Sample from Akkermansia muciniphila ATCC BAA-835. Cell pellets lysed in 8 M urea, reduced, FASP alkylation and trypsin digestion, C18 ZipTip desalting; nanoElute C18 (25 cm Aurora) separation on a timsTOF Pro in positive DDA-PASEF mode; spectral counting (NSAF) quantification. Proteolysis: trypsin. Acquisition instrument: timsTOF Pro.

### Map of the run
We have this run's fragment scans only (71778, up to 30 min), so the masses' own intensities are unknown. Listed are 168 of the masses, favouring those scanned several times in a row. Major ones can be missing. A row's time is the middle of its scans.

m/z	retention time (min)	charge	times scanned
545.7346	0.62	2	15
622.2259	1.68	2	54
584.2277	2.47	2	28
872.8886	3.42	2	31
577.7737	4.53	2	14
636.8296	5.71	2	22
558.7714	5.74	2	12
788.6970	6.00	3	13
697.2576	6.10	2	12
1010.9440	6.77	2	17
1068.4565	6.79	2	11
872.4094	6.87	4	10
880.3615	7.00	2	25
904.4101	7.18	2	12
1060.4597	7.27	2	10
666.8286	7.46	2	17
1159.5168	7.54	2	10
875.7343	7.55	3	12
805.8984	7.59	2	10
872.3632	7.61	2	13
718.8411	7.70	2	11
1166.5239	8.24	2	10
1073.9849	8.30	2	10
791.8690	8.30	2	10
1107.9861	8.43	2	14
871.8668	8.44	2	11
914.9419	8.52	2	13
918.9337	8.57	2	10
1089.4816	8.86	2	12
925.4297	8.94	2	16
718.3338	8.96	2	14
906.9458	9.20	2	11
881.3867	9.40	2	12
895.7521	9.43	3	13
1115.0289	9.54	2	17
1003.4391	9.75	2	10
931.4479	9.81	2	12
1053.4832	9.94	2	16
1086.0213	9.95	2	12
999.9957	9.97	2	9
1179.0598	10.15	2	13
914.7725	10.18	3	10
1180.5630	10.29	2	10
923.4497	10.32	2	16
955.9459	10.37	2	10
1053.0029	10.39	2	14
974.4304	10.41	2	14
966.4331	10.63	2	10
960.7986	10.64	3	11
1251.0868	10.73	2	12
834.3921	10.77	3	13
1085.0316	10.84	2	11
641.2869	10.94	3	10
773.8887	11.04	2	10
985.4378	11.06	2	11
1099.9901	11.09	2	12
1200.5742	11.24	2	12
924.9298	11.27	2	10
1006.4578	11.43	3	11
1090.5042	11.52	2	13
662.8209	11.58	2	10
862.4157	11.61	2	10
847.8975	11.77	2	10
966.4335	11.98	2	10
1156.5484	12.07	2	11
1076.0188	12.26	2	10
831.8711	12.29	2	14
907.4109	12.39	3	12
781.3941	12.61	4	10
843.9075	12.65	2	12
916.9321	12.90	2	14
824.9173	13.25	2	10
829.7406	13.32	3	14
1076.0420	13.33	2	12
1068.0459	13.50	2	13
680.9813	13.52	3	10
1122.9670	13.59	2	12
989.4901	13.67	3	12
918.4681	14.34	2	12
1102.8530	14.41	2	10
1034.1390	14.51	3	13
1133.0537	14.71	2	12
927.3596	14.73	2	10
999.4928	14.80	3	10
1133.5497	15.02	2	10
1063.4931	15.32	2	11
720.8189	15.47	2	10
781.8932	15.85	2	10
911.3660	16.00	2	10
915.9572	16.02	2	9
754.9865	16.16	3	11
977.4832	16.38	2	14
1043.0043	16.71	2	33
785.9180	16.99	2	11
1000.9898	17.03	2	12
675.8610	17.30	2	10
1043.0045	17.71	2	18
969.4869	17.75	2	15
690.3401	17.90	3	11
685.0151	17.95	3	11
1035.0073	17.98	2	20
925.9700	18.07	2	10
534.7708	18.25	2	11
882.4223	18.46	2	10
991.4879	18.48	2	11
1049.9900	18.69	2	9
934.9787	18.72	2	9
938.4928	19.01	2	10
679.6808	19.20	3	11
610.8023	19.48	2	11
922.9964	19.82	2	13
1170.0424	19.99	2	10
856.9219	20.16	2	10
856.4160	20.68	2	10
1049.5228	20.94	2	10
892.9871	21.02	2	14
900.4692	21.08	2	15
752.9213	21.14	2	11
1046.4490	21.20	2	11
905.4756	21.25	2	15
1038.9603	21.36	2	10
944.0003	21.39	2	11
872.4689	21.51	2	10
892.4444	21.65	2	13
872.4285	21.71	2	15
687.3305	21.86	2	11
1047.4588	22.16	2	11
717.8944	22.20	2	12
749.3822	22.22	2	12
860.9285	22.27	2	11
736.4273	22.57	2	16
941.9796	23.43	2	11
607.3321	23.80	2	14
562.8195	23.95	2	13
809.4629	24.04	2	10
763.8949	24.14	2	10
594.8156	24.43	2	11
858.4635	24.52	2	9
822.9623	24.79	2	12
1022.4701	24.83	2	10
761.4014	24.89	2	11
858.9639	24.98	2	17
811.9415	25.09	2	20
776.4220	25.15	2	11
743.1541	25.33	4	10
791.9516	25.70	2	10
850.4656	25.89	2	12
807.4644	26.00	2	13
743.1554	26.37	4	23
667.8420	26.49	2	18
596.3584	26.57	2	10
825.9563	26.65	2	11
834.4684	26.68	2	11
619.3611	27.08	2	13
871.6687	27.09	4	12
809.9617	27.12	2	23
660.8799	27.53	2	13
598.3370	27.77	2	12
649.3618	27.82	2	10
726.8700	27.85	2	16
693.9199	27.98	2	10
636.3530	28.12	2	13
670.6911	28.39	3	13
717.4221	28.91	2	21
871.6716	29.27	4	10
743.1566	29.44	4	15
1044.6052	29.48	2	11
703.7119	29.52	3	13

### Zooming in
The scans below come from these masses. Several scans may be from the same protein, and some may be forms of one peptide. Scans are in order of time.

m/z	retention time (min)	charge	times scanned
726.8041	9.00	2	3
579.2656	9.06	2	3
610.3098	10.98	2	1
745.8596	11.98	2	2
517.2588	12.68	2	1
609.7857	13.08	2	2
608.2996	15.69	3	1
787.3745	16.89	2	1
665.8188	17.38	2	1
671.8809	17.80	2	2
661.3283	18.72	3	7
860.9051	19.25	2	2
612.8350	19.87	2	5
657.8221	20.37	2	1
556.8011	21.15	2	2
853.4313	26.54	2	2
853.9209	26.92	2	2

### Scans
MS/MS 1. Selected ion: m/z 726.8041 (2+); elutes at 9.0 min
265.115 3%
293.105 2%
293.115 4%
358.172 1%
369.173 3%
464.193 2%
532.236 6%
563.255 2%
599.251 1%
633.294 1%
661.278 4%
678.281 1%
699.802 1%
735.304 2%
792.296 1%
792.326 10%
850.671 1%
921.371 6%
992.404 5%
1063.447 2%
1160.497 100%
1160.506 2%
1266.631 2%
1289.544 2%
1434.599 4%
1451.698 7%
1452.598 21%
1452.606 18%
Interpretation: YEPAAEGGDVC[Carbamidomethyl]ER
Confidence in the match: secure, 99%
Source protein: Isoleucine--tRNA ligase (ileS, B2UM84)
What each peak is: 1160.497 (y11); 1452.598 (p); 792.326 (y7); 921.371 (y8); 532.236 (b5); 992.404 (y9); 661.278 (b6); 293.115 (b2); 265.115 (a2); 369.173 (EPAA internal); 464.193 (y3); 1063.447 (y10); 563.255 (y4); 1289.544 (y12); 735.304 (y6); 678.281 (y5)

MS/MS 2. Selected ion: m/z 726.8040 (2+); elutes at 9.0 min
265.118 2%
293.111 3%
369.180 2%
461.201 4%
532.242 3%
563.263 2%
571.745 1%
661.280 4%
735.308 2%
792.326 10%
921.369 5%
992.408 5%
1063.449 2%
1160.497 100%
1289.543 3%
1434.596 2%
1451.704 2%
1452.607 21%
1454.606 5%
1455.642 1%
The same precursor as scan 1 and at about the same time. Recurring here: that scan's y4, y6, y7, y8, y9, y10, y11 and y12.
Interpretation: YEPAAEGGDVC[Carbamidomethyl]ER
Confidence in the match: secure, 99%
Source protein: Isoleucine--tRNA ligase (ileS, B2UM84)
What each peak is: 1160.497 (y11); 1452.607 (p); 792.326 (y7); 992.408 (y9); 921.369 (y8); 661.280 (b6); 461.201 (b4); 293.111 (b2); 1289.543 (y12); 532.242 (b5); 563.263 (y4); 735.308 (y6); 265.118 (a2); 1063.449 (y10); 571.745 (y11-H2O++)

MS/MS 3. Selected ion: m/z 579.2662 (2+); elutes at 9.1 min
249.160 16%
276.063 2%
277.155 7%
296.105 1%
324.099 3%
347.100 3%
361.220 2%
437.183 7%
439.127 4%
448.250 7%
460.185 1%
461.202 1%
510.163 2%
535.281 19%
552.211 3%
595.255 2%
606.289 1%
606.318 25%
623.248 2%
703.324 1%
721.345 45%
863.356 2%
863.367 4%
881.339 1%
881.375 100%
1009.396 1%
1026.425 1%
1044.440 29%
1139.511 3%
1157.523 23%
Interpretation: LYC[Carbamidomethyl]DASSSVR
Confidence in the match: secure, 99%
Source protein: Isoleucine--tRNA ligase (ileS, B2UM84)
What each peak is: 881.375 (y8); 721.345 (y7); 1044.440 (y9); 606.318 (y6); 1157.523 (p); 535.281 (y5); 249.160 (a2); 448.250 (y4); 437.183 (b3); 277.155 (b2); 863.367 (y8-H2O); 439.127 (YC[Carbamidomethyl]D internal); 552.211 (b4); 324.099 (YC[Carbamidomethyl] internal); 347.100 (C[Carbamidomethyl]DA internal); 276.063 (C[Carbamidomethyl]D internal); 623.248 (b5); 361.220 (y3); 595.255 (a5); 510.163 (YC[Carbamidomethyl]DA internal); 1026.425 (y9-H2O); 296.105 (YC[Carbamidomethyl]-CO internal)

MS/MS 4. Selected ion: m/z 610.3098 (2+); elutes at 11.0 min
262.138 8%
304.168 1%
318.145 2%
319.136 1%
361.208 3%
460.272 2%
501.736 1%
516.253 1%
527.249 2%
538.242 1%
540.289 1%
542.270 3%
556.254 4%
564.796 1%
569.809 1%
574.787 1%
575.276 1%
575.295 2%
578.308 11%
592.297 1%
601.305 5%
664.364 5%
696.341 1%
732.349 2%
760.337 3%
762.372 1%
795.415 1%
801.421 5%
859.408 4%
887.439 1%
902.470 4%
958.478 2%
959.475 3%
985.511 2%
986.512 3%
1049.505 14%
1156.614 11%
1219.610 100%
Interpretation: AVM[Oxidation]THGFVVDK
Confidence in the match: secure, 99%
Source protein: Isoleucine--tRNA ligase (ileS, B2UM84)
What each peak is: 1219.610 (p); 1049.505 (y9); 578.308 (p-CH4SO++); 262.138 (y2); 801.421 (y7); 601.305 (p-H2O++); 664.364 (y6); 556.254 (b5); 902.470 (y8); 859.408 (b8); 361.208 (y3); 760.337 (b7); 958.478 (b9); 732.349 (a7); 985.511 (y9-CH4SO); 318.145 (b3); 460.272 (y4); 574.787 (y10++); 795.415 (b8-CH4SO); 538.242 (b5-H2O); 516.253 (y9-H2O++); 696.341 (b7-CH4SO)

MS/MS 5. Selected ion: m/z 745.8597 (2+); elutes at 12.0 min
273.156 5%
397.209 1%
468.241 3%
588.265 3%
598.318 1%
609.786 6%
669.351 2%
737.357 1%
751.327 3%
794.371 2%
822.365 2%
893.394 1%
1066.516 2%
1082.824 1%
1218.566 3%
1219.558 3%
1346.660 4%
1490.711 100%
Interpretation: SGKPIDAAYYYDK
Confidence in the match: secure, 99%
Source protein: Isoleucine--tRNA ligase (ileS, B2UM84)
What each peak is: 1490.711 (p); 609.786 (y10++); 273.156 (b3); 1346.660 (y11); 588.265 (y4); 1218.566 (y10); 751.327 (y5); 468.241 (PIDAA internal); 669.351 (b7); 1066.516 (b10); 822.365 (y6); 598.318 (b6); 893.394 (y7); 397.209 (PIDA internal)

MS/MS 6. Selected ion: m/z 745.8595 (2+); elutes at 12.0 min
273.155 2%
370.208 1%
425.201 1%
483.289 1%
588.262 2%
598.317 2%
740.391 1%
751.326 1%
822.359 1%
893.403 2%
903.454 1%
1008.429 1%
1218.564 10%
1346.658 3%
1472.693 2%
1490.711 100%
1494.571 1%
The same precursor as scan 5 and at about the same time. Recurring here: that scan's b3, b6, y4, y5, y6, y7, y10 and y11.
Interpretation: SGKPIDAAYYYDK
Confidence in the match: secure, 99%
Source protein: Isoleucine--tRNA ligase (ileS, B2UM84)
What each peak is: 1490.711 (p); 1218.564 (y10); 1346.658 (y11); 273.155 (b3); 588.262 (y4); 893.403 (y7); 598.317 (b6); 751.326 (y5); 740.391 (b8); 1008.429 (y8); 425.201 (y3); 822.359 (y6); 483.289 (b5); 370.208 (b4); 903.454 (b9)

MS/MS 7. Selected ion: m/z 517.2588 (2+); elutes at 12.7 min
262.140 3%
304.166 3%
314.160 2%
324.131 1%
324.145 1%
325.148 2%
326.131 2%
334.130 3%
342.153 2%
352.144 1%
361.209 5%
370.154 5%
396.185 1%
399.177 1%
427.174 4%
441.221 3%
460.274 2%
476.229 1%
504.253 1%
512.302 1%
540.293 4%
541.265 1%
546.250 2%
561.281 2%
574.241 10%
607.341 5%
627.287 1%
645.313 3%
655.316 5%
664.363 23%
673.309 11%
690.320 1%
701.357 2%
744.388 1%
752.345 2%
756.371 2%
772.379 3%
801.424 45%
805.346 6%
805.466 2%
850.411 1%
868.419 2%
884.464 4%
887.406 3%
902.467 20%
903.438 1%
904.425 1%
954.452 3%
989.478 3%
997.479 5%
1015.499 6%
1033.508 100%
Relative to scan 4, this peptide measures about 186.10 Da lighter. The peaks in common include that scan's y2, y3, y4, y6, y7 and y8. Moved by the same mass: that scan's b5 to 370.154 (b3 here), b7 to 574.241 (b5 here), b8 to 673.309 (b6 here), b9 to 772.379 (b7 here).
Interpretation: MTHGFVVDK
Confidence in the match: secure, 99%
Source protein: Isoleucine--tRNA ligase (ileS, B2UM84)
What each peak is: 1033.508 (p); 801.424 (y7); 664.363 (y6); 902.467 (y8); 673.309 (b6); 574.241 (b5); 370.154 (b3); 607.341 (y5); 361.209 (y3); 884.464 (y8-H2O); 427.174 (b4); 772.379 (b7); 304.166 (GFV internal); 262.140 (y2); 645.313 (a6); 441.221 (HGFV internal); 887.406 (b8); 460.274 (y4); 546.250 (a5); 342.153 (a3); 352.144 (b3-H2O); 399.177 (a4)

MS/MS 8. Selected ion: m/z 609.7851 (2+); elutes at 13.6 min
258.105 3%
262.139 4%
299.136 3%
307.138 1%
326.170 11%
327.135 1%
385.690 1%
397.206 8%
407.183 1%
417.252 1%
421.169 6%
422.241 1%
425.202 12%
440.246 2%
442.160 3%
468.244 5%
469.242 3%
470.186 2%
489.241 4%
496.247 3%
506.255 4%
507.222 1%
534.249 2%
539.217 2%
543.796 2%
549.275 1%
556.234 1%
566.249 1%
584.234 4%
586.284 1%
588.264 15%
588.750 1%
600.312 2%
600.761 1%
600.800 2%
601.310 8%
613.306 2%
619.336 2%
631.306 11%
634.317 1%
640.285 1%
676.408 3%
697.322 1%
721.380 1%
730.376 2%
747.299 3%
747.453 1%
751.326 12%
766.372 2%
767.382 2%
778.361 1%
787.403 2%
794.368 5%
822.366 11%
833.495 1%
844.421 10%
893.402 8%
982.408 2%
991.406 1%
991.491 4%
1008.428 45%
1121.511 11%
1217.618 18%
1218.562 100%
Compared with scan 6, this peptide measures about 272.15 Da lighter. Recurring here: that scan's y3, y4, y5, y6, y7 and y8. Shifted by that mass: scan 6's b6 to 326.170 (b3 here), b8 to 468.244 (b5 here), b9 to 631.306 (b6 here).
Interpretation: PIDAAYYYDK
Confidence in the match: secure, 99%
Source protein: Isoleucine--tRNA ligase (ileS, B2UM84)
What each peak is: 1218.562 (p); 1008.428 (y8); 588.264 (y4); 751.326 (y5); 425.202 (y3); 631.306 (b6); 326.170 (b3); 822.366 (y6); 1121.511 (y9); 893.402 (y7); 397.206 (b4); 421.169 (DAAY internal); 794.368 (b7); 468.244 (b5); 262.139 (y2); 299.136 (YY-CO internal); 258.105 (DAA internal); 442.160 (YYD internal); 440.246 (a5); 766.372 (a7); 991.406 (y8-NH3); 327.135 (YY internal)

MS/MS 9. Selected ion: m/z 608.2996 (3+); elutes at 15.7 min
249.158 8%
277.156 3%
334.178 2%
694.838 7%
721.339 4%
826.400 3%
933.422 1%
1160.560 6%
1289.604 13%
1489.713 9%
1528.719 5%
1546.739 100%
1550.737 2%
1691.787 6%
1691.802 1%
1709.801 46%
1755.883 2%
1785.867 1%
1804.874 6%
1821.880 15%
Interpretation: IYGTVEARPDWC[Carbamidomethyl]ISR
Confidence in the match: secure, 99%
Source protein: Isoleucine--tRNA ligase (ileS, B2UM84)
What each peak is: 1546.739 (y13); 1709.801 (y14); 1289.604 (y10); 1489.713 (y12); 249.158 (a2); 694.838 (y11++); 1160.560 (y9); 1528.719 (y13-H2O); 721.339 (y5); 277.156 (b2); 334.178 (b3); 933.422 (y7); 1691.802 (y14-H2O)

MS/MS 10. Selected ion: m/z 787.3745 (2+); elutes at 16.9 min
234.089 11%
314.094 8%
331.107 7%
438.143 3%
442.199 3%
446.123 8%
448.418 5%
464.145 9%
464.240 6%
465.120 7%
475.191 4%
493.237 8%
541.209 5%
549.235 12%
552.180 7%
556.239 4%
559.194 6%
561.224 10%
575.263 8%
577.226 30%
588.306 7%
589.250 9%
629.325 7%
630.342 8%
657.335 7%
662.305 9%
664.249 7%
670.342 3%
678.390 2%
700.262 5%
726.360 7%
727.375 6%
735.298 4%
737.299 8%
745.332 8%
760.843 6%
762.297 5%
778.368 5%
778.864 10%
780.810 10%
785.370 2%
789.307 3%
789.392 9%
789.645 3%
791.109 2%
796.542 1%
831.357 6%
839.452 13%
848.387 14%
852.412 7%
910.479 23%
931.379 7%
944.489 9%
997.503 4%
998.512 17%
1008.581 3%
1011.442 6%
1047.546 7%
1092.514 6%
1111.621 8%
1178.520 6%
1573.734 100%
Interpretation: C[Carbamidomethyl]TSDLSALYVDTTK
Confidence in the match: secure, 99%
Source protein: Isoleucine--tRNA ligase (ileS, B2UM84)
What each peak is: 1573.734 (p); 577.226 (b5); 910.479 (y8); 848.387 (b8); 839.452 (y7); 549.235 (a5); 234.089 (a2); 778.864 (p-NH3++); 464.145 (b4); 331.107 (b3-H2O); 726.360 (y6); 664.249 (b6); 464.240 (y4); 1092.514 (b10-H2O); 1011.442 (b9); 778.368 (p-H2O++); 997.503 (y9); 735.298 (b7)

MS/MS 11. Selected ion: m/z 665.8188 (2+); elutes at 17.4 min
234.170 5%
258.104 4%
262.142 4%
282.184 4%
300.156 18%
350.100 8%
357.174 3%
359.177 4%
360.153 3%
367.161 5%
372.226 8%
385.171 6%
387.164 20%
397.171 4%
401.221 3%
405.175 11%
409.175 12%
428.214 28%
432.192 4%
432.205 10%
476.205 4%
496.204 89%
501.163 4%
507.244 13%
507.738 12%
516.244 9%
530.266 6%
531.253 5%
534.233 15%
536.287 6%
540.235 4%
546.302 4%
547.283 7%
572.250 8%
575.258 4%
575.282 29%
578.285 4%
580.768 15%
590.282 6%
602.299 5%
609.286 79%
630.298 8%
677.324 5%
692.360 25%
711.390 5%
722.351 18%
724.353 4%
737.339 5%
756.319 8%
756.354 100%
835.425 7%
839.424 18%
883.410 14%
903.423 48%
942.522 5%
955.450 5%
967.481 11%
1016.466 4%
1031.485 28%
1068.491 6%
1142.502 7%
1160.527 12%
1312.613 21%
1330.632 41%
Interpretation: AVEQFFISM[Oxidation]DK
Confidence in the match: secure, 99%
Source protein: Isoleucine--tRNA ligase (ileS, B2UM84)
What each peak is: 756.354 (y6); 496.204 (y4); 609.286 (y5); 903.423 (y7); 1330.632 (p); 575.282 (b5); 1031.485 (y8); 428.214 (b4); 692.360 (y6-CH4SO); 387.164 (EQF-H2O internal); 722.351 (b6); 300.156 (b3); 839.424 (y7-CH4SO); 580.768 (y9++); 507.244 (y8-H2O++); 1160.527 (y9); 507.738 (y8-NH3++); 409.175 (y3); 405.175 (EQF internal); 967.481 (y8-CH4SO); 432.205 (y4-CH4SO); 516.244 (y8++); 572.250 (y9-NH3++); 350.100 (SM[Oxidation]D internal); 630.298 (y10++); 547.283 (a5); 1142.502 (y9-H2O); 835.425 (b7); 536.287 (QFFI internal); 262.142 (y2); 357.174 (VEQ internal)

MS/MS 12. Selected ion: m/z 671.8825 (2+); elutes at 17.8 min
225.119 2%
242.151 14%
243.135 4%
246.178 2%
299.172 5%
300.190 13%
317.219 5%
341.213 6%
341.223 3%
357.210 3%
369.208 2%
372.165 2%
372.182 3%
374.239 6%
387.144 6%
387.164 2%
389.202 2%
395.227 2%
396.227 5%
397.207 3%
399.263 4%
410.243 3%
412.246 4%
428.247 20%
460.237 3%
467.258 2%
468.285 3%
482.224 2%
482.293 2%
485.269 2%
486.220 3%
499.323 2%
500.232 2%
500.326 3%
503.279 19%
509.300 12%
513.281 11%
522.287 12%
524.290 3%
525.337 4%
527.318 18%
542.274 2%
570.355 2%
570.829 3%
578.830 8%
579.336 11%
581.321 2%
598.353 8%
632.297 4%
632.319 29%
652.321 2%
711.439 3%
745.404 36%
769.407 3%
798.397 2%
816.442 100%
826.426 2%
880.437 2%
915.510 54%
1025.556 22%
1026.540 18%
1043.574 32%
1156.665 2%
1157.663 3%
Interpretation: SVIQVAIEEQVK
Confidence in the match: secure, 99%
Source protein: Isoleucine--tRNA ligase (ileS, B2UM84)
What each peak is: 816.442 (y7); 915.510 (y8); 745.404 (y6); 1043.574 (y9); 632.319 (y5); 1025.556 (y9-H2O); 428.247 (b4); 503.279 (y4); 527.318 (b5); 1026.540 (y9-NH3); 242.151 (IQ internal); 300.190 (b3); 522.287 (y9++); 509.300 (b5-H2O); 513.281 (y9-H2O++); 579.336 (y10++ 13C); 578.830 (y10++); 598.353 (b6); 374.239 (y3); 299.172 (QVA internal); 357.210 (y3-NH3); 486.220 (EEQV internal); 410.243 (b4-H2O); 1157.663 (y10 13C); 711.439 (b7); 570.355 (a6); 499.323 (a5); 581.321 (b6-NH3); 246.178 (y2); 1156.665 (y10); 500.232 (IEEQ internal); 485.269 (y4-H2O)

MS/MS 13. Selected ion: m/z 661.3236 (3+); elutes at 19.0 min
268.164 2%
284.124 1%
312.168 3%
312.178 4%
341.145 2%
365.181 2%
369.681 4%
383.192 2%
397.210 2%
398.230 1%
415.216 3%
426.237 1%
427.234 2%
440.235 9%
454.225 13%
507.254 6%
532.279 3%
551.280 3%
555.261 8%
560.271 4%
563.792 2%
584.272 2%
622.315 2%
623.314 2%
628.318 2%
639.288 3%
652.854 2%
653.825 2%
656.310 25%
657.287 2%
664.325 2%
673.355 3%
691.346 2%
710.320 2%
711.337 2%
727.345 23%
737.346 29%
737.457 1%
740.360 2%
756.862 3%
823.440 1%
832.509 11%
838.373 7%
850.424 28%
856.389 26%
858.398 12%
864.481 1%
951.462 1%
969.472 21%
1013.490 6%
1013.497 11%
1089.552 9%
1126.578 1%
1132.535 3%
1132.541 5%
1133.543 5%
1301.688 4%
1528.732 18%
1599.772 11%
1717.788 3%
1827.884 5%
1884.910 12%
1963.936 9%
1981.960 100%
Interpretation: PGLDAPADLYLEATDQHR
Confidence in the match: secure, 99%
Source protein: Isoleucine--tRNA ligase (ileS, B2UM84)
What each peak is: 1981.960 (p); 737.346 (b8); 850.424 (b9); 856.389 (y7); 656.310 (y5); 727.345 (y6); 969.472 (y8); 1528.732 (y13); 454.225 (b5); 1884.910 (y17); 1599.772 (y14); 1013.497 (b10); 440.235 (y3); 555.261 (y4); 838.373 (y7-H2O); 1133.543 (y9 13C); 1132.541 (y9); 1827.884 (y16); 312.178 (y2); 560.271 (PADLY internal); 673.355 (PADLYL internal); 551.280 (b6); 415.216 (LEAT internal); 639.288 (y5-NH3); 397.210 (LDAP internal); 623.314 (y10++); 383.192 (b4); 710.320 (y6-NH3); 622.315 (b7); 365.181 (b4-H2O); 268.164 (b3); 284.124 (DAP internal); 426.237 (a5); 951.462 (y8-H2O); 1126.578 (b11)

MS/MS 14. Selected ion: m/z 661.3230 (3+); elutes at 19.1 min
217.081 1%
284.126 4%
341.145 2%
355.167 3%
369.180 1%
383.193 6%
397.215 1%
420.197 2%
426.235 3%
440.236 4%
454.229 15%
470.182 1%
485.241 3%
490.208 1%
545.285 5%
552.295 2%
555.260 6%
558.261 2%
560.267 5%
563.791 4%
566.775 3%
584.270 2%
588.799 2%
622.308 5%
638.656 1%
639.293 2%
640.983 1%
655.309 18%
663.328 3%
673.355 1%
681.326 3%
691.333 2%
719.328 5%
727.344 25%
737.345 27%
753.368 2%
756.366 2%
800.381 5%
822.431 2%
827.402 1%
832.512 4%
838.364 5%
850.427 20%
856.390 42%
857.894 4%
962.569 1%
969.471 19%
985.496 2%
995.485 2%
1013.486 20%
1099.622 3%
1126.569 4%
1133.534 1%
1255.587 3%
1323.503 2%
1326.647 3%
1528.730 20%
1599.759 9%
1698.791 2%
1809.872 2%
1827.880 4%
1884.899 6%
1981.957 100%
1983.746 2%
Same precursor as scan 13 and at about the same time. Recurring here: that scan's y4, y6, y7, y8, y13, y14, y16 and y17.
Interpretation: PGLDAPADLYLEATDQHR
Confidence in the match: secure, 99%
Source protein: Isoleucine--tRNA ligase (ileS, B2UM84)
What each peak is: 1981.957 (p); 856.390 (y7); 737.345 (b8); 727.344 (y6); 850.427 (b9); 1528.730 (y13); 1013.486 (b10); 969.471 (y8); 655.309 (p-H2O+++); 454.229 (b5); 1599.759 (y14); 555.260 (y4); 383.193 (b4); 1884.899 (y17); 838.364 (y7-H2O); 800.381 (y14++); 622.308 (b7); 719.328 (b8-H2O); 560.267 (PADLY internal); 857.894 (y15++); 1126.569 (b11); 440.236 (y3); 1827.880 (y16); 485.241 (y8++); 355.167 (y6-H2O++); 566.775 (y9++); 1326.647 (b13); 426.235 (a5); 639.293 (y5-NH3); 822.431 (a9); 558.261 (y9-NH3++); 985.496 (a10); 1809.872 (y16-H2O); 995.485 (b10-H2O); 756.366 (y13-NH3++); 673.355 (PADLYL internal); 217.081 (TD internal)

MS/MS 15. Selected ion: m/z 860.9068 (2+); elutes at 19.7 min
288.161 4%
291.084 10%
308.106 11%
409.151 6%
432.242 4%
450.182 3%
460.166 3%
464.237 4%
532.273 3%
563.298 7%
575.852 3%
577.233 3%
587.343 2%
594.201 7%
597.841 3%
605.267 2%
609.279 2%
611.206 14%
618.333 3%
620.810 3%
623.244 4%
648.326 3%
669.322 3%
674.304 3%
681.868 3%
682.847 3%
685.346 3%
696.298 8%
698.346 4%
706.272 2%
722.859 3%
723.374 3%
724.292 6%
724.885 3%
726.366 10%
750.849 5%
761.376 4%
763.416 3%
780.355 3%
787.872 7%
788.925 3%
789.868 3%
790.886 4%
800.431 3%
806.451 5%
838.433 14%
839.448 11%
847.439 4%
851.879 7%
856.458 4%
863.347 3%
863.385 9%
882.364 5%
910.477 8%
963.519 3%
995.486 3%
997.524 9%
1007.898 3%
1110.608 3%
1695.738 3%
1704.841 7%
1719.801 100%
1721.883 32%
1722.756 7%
Compared with scan 10, the neutral mass is about 147.06 Da heavier. Shared peaks include that scan's y4, y6, y7, y8 and y9. Shifted by that mass: that scan's b4 to 611.206 (b5 here), b5 to 724.292 (b6 here), b7 to 882.364 (b8 here).
Interpretation: FC[Carbamidomethyl]TSDLSALYVDTTK
Confidence in the match: secure, 99%
Source protein: Isoleucine--tRNA ligase (ileS, B2UM84)
What each peak is: 611.206 (b5); 839.448 (y7); 308.106 (b2); 726.366 (y6); 997.524 (y9); 910.477 (y8); 696.298 (a6); 563.298 (y5); 724.292 (b6); 409.151 (b3); 882.364 (b8); 698.346 (y13-H2O++); 464.237 (y4); 648.326 (y12-NH3++); 1110.608 (y10)

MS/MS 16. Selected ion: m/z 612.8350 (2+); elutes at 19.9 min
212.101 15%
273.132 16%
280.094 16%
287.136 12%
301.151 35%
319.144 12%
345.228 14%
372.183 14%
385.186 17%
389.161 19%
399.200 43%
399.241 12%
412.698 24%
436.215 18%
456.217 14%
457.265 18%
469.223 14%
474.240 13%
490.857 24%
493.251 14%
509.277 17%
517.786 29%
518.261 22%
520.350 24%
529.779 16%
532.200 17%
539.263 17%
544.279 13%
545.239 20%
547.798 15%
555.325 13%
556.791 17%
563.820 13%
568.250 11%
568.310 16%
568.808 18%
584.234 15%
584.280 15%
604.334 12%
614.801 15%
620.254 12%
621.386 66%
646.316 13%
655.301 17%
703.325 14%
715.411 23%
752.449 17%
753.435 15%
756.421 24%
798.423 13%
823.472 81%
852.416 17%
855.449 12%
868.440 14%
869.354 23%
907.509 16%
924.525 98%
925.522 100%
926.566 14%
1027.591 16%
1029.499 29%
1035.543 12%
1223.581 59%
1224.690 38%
Interpretation: ATQTAMTIIFK
Confidence in the match: secure, 99%
Source protein: Isoleucine--tRNA ligase (ileS, B2UM84)
What each peak is: 925.522 (y8 13C); 924.525 (y8); 823.472 (y7); 621.386 (y5); 301.151 (b3); 517.786 (y9-H2O++); 520.350 (y4); 568.808 (y10-NH3++); 752.449 (y6); 907.509 (y8-NH3); 568.310 (y10-H2O++); 456.217 (b5-NH3); 1035.543 (y9-NH3); 604.334 (p-NH3++)

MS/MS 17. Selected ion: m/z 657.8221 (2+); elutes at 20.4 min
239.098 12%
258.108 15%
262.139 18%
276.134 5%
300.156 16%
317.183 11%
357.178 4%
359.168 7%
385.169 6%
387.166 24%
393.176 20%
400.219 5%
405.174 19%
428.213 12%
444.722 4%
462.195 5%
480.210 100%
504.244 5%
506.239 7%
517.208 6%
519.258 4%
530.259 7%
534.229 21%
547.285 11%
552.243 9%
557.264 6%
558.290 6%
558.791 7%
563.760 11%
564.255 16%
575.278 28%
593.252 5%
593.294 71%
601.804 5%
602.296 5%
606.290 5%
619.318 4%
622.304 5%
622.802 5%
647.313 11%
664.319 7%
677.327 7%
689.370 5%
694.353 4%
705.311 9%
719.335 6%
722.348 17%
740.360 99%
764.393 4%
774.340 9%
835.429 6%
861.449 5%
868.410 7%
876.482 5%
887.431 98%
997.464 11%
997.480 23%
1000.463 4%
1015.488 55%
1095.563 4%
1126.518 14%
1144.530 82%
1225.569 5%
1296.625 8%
Against scan 11, the neutral mass is about 15.99 Da lighter. The peaks in common include scan 11's b3, b4, b5, b6, b7 and y2. Moved by the same mass: that scan's y3 to 393.176, y4 to 480.210, y5 to 593.294, y6 to 740.360, y7 to 887.431.
Interpretation: AVEQFFISMDK
Confidence in the match: secure, 99%
Source protein: Isoleucine--tRNA ligase (ileS, B2UM84)
What each peak is: 480.210 (y4); 740.360 (y6); 887.431 (y7); 1144.530 (y9); 593.294 (y5); 1015.488 (y8); 575.278 (b5); 387.166 (EQF-H2O internal); 997.480 (y8-H2O); 393.176 (y3); 405.174 (EQF internal); 262.139 (y2); 722.348 (b6); 300.156 (b3); 564.255 (y9-NH3++); 258.108 (EQ internal); 1126.518 (y9-H2O); 428.213 (b4); 563.760 (y9-H2O++); 547.285 (a5); 552.243 (EQFF internal); 835.429 (b7); 557.264 (b5-H2O); 276.134 (QF internal); 462.195 (y4-H2O); 400.219 (a4); 622.802 (y10++ 13C); 622.304 (y10++); 504.244 (VEQF internal); 694.353 (a6); 357.178 (VEQ internal)

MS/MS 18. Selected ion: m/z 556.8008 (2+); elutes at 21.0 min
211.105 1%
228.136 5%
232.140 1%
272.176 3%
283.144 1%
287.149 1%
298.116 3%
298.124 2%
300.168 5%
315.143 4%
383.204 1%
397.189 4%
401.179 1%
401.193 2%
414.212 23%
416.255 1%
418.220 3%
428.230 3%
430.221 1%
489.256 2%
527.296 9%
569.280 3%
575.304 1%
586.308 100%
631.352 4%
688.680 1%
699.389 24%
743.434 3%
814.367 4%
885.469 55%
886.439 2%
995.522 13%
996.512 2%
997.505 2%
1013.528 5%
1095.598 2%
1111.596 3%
Interpretation: VQWLPAWGR
Confidence in the match: secure, 99%
Source protein: Isoleucine--tRNA ligase (ileS, B2UM84)
What each peak is: 586.308 (y5); 885.469 (y7); 699.389 (y6); 414.212 (b3); 527.296 (b4); 300.168 (WL internal); 228.136 (b2); 1013.528 (y8); 397.189 (b3-NH3); 315.143 (QW internal); 418.220 (y3); 569.280 (y5-NH3); 428.230 (QWL internal); 272.176 (WL-CO internal); 401.193 (y3-NH3); 489.256 (y4); 996.512 (y8-NH3); 232.140 (y2); 287.149 (QW-CO internal); 211.105 (b2-NH3)

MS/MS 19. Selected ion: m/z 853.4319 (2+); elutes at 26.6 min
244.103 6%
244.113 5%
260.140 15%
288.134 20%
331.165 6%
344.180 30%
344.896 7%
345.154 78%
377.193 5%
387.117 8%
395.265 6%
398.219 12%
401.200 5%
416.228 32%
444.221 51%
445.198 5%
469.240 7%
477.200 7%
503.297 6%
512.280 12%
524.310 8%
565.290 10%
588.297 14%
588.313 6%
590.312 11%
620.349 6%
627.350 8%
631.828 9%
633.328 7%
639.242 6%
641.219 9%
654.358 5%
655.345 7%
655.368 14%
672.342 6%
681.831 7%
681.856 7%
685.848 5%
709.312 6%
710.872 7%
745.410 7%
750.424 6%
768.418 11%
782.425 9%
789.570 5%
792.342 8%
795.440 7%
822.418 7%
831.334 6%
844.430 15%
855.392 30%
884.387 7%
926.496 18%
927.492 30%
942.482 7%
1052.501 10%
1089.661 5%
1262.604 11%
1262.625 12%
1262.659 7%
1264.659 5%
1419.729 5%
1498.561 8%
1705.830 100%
Interpretation: TWGVPLPVFFDENGK
Confidence in the match: probable, 90%
Source protein: Isoleucine--tRNA ligase (ileS, B2UM84)
What each peak is: 345.154 (b3); 444.221 (b4); 416.228 (a4); 288.134 (b2); 844.430 (p-H2O++); 260.140 (a2); 1262.625 (y11); 1052.501 (y9); 631.828 (y11++); 672.342 (y12-H2O++); 709.312 (y6); 654.358 (b6)

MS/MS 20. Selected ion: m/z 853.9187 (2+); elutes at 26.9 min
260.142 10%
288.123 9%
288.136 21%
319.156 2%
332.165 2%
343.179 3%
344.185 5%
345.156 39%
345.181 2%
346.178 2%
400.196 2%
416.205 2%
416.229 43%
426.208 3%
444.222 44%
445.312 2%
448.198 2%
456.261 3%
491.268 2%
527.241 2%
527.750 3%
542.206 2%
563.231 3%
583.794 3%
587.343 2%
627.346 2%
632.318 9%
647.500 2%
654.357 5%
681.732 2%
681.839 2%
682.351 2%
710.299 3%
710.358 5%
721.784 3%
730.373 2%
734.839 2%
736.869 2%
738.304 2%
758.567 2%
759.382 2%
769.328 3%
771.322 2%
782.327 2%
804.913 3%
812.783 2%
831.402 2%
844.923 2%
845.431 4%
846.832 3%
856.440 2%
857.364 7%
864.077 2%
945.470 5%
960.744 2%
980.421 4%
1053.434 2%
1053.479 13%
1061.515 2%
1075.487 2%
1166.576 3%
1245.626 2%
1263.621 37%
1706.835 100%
Interpretation: TWGVPLPVFFDEDGK
Confidence in the match: secure, 99%
Source protein: Isoleucine--tRNA ligase (ileS, B2UM84) (or a close relative)
What each peak is: 1706.835 (p); 444.222 (b4); 416.229 (a4); 345.156 (b3); 1263.621 (y11); 288.136 (b2); 1053.479 (y9); 260.142 (a2); 632.318 (y11++); 857.364 (y7); 654.357 (b6); 710.358 (y13++); 845.431 (p-H2O++ 13C); 710.299 (y6); 563.231 (y5); 426.208 (b4-H2O); 583.794 (y10++); 1166.576 (y10); 448.198 (y4); 527.241 (y9++); 1245.626 (y11-H2O); 319.156 (y3); 844.923 (p-H2O++); 681.839 (y12++)

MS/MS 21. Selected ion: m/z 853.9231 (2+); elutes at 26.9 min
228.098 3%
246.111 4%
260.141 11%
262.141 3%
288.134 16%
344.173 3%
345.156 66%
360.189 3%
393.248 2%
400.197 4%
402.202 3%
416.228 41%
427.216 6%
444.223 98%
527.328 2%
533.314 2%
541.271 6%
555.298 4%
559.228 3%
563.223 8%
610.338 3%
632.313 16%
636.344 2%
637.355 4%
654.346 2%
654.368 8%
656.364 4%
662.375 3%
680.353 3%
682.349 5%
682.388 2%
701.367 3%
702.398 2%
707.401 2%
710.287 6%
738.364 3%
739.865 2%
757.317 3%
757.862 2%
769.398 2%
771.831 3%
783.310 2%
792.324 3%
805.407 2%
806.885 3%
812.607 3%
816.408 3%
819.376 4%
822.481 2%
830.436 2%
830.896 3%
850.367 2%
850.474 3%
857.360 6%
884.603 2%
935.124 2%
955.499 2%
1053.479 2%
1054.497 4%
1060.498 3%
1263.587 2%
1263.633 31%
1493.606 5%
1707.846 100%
Same precursor as scan 20 and at about the same time. Shared peaks include scan 20's b4, b6, y5, y6, y7, y9, y11 and y11++.
Interpretation: TWGVPLPVFFDEDGK
Confidence in the match: secure, 99%
Source protein: Isoleucine--tRNA ligase (ileS, B2UM84) (or a close relative)
What each peak is: 444.223 (b4); 345.156 (b3); 416.228 (a4); 1263.633 (y11); 288.134 (b2); 632.313 (y11++); 260.141 (a2); 563.223 (y5); 654.368 (b6); 857.360 (y7); 541.271 (b5); 710.287 (y6); 850.474 (b8); 701.367 (y13-H2O++); 822.481 (a8); 1053.479 (y9); 636.344 (b6-H2O)

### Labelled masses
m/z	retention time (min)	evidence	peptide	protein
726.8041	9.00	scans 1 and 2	YEPAAEGGDVC[Carbamidomethyl]ER	ileS
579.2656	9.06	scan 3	LYC[Carbamidomethyl]DASSSVR	ileS
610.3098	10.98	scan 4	AVM[Oxidation]THGFVVDK	ileS
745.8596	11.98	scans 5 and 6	SGKPIDAAYYYDK	ileS
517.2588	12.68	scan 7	MTHGFVVDK	ileS
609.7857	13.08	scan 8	PIDAAYYYDK	ileS
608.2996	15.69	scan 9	IYGTVEARPDWC[Carbamidomethyl]ISR	ileS
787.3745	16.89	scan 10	C[Carbamidomethyl]TSDLSALYVDTTK	ileS
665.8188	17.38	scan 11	AVEQFFISM[Oxidation]DK	ileS
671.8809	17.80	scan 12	SVIQVAIEEQVK	ileS
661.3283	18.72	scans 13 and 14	PGLDAPADLYLEATDQHR	ileS
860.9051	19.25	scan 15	FC[Carbamidomethyl]TSDLSALYVDTTK	ileS
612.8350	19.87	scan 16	ATQTAMTIIFK	ileS
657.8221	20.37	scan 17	AVEQFFISMDK	ileS
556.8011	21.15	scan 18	VQWLPAWGR	ileS
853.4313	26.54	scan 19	TWGVPLPVFFDENGK	ileS
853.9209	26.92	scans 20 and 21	TWGVPLPVFFDEDGK	ileS (or a close relative)

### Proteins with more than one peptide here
- Scans 1, 2, 3, 4, 5, 6, 7, 8, 9, 10, 11, 12, 13, 14, 15, 16, 17, 18, 19, 20 and 21: 16 peptides of Isoleucine--tRNA ligase (ileS, B2UM84). These scans cover residues 414-424, 436-444, 447-461, 464-478, 544-561, 582-592, 605-617, 716-730, 733-742, 745-755, 811-822 and 891-903 of its 909 residues. 1 of the peptides could also come from a close relative.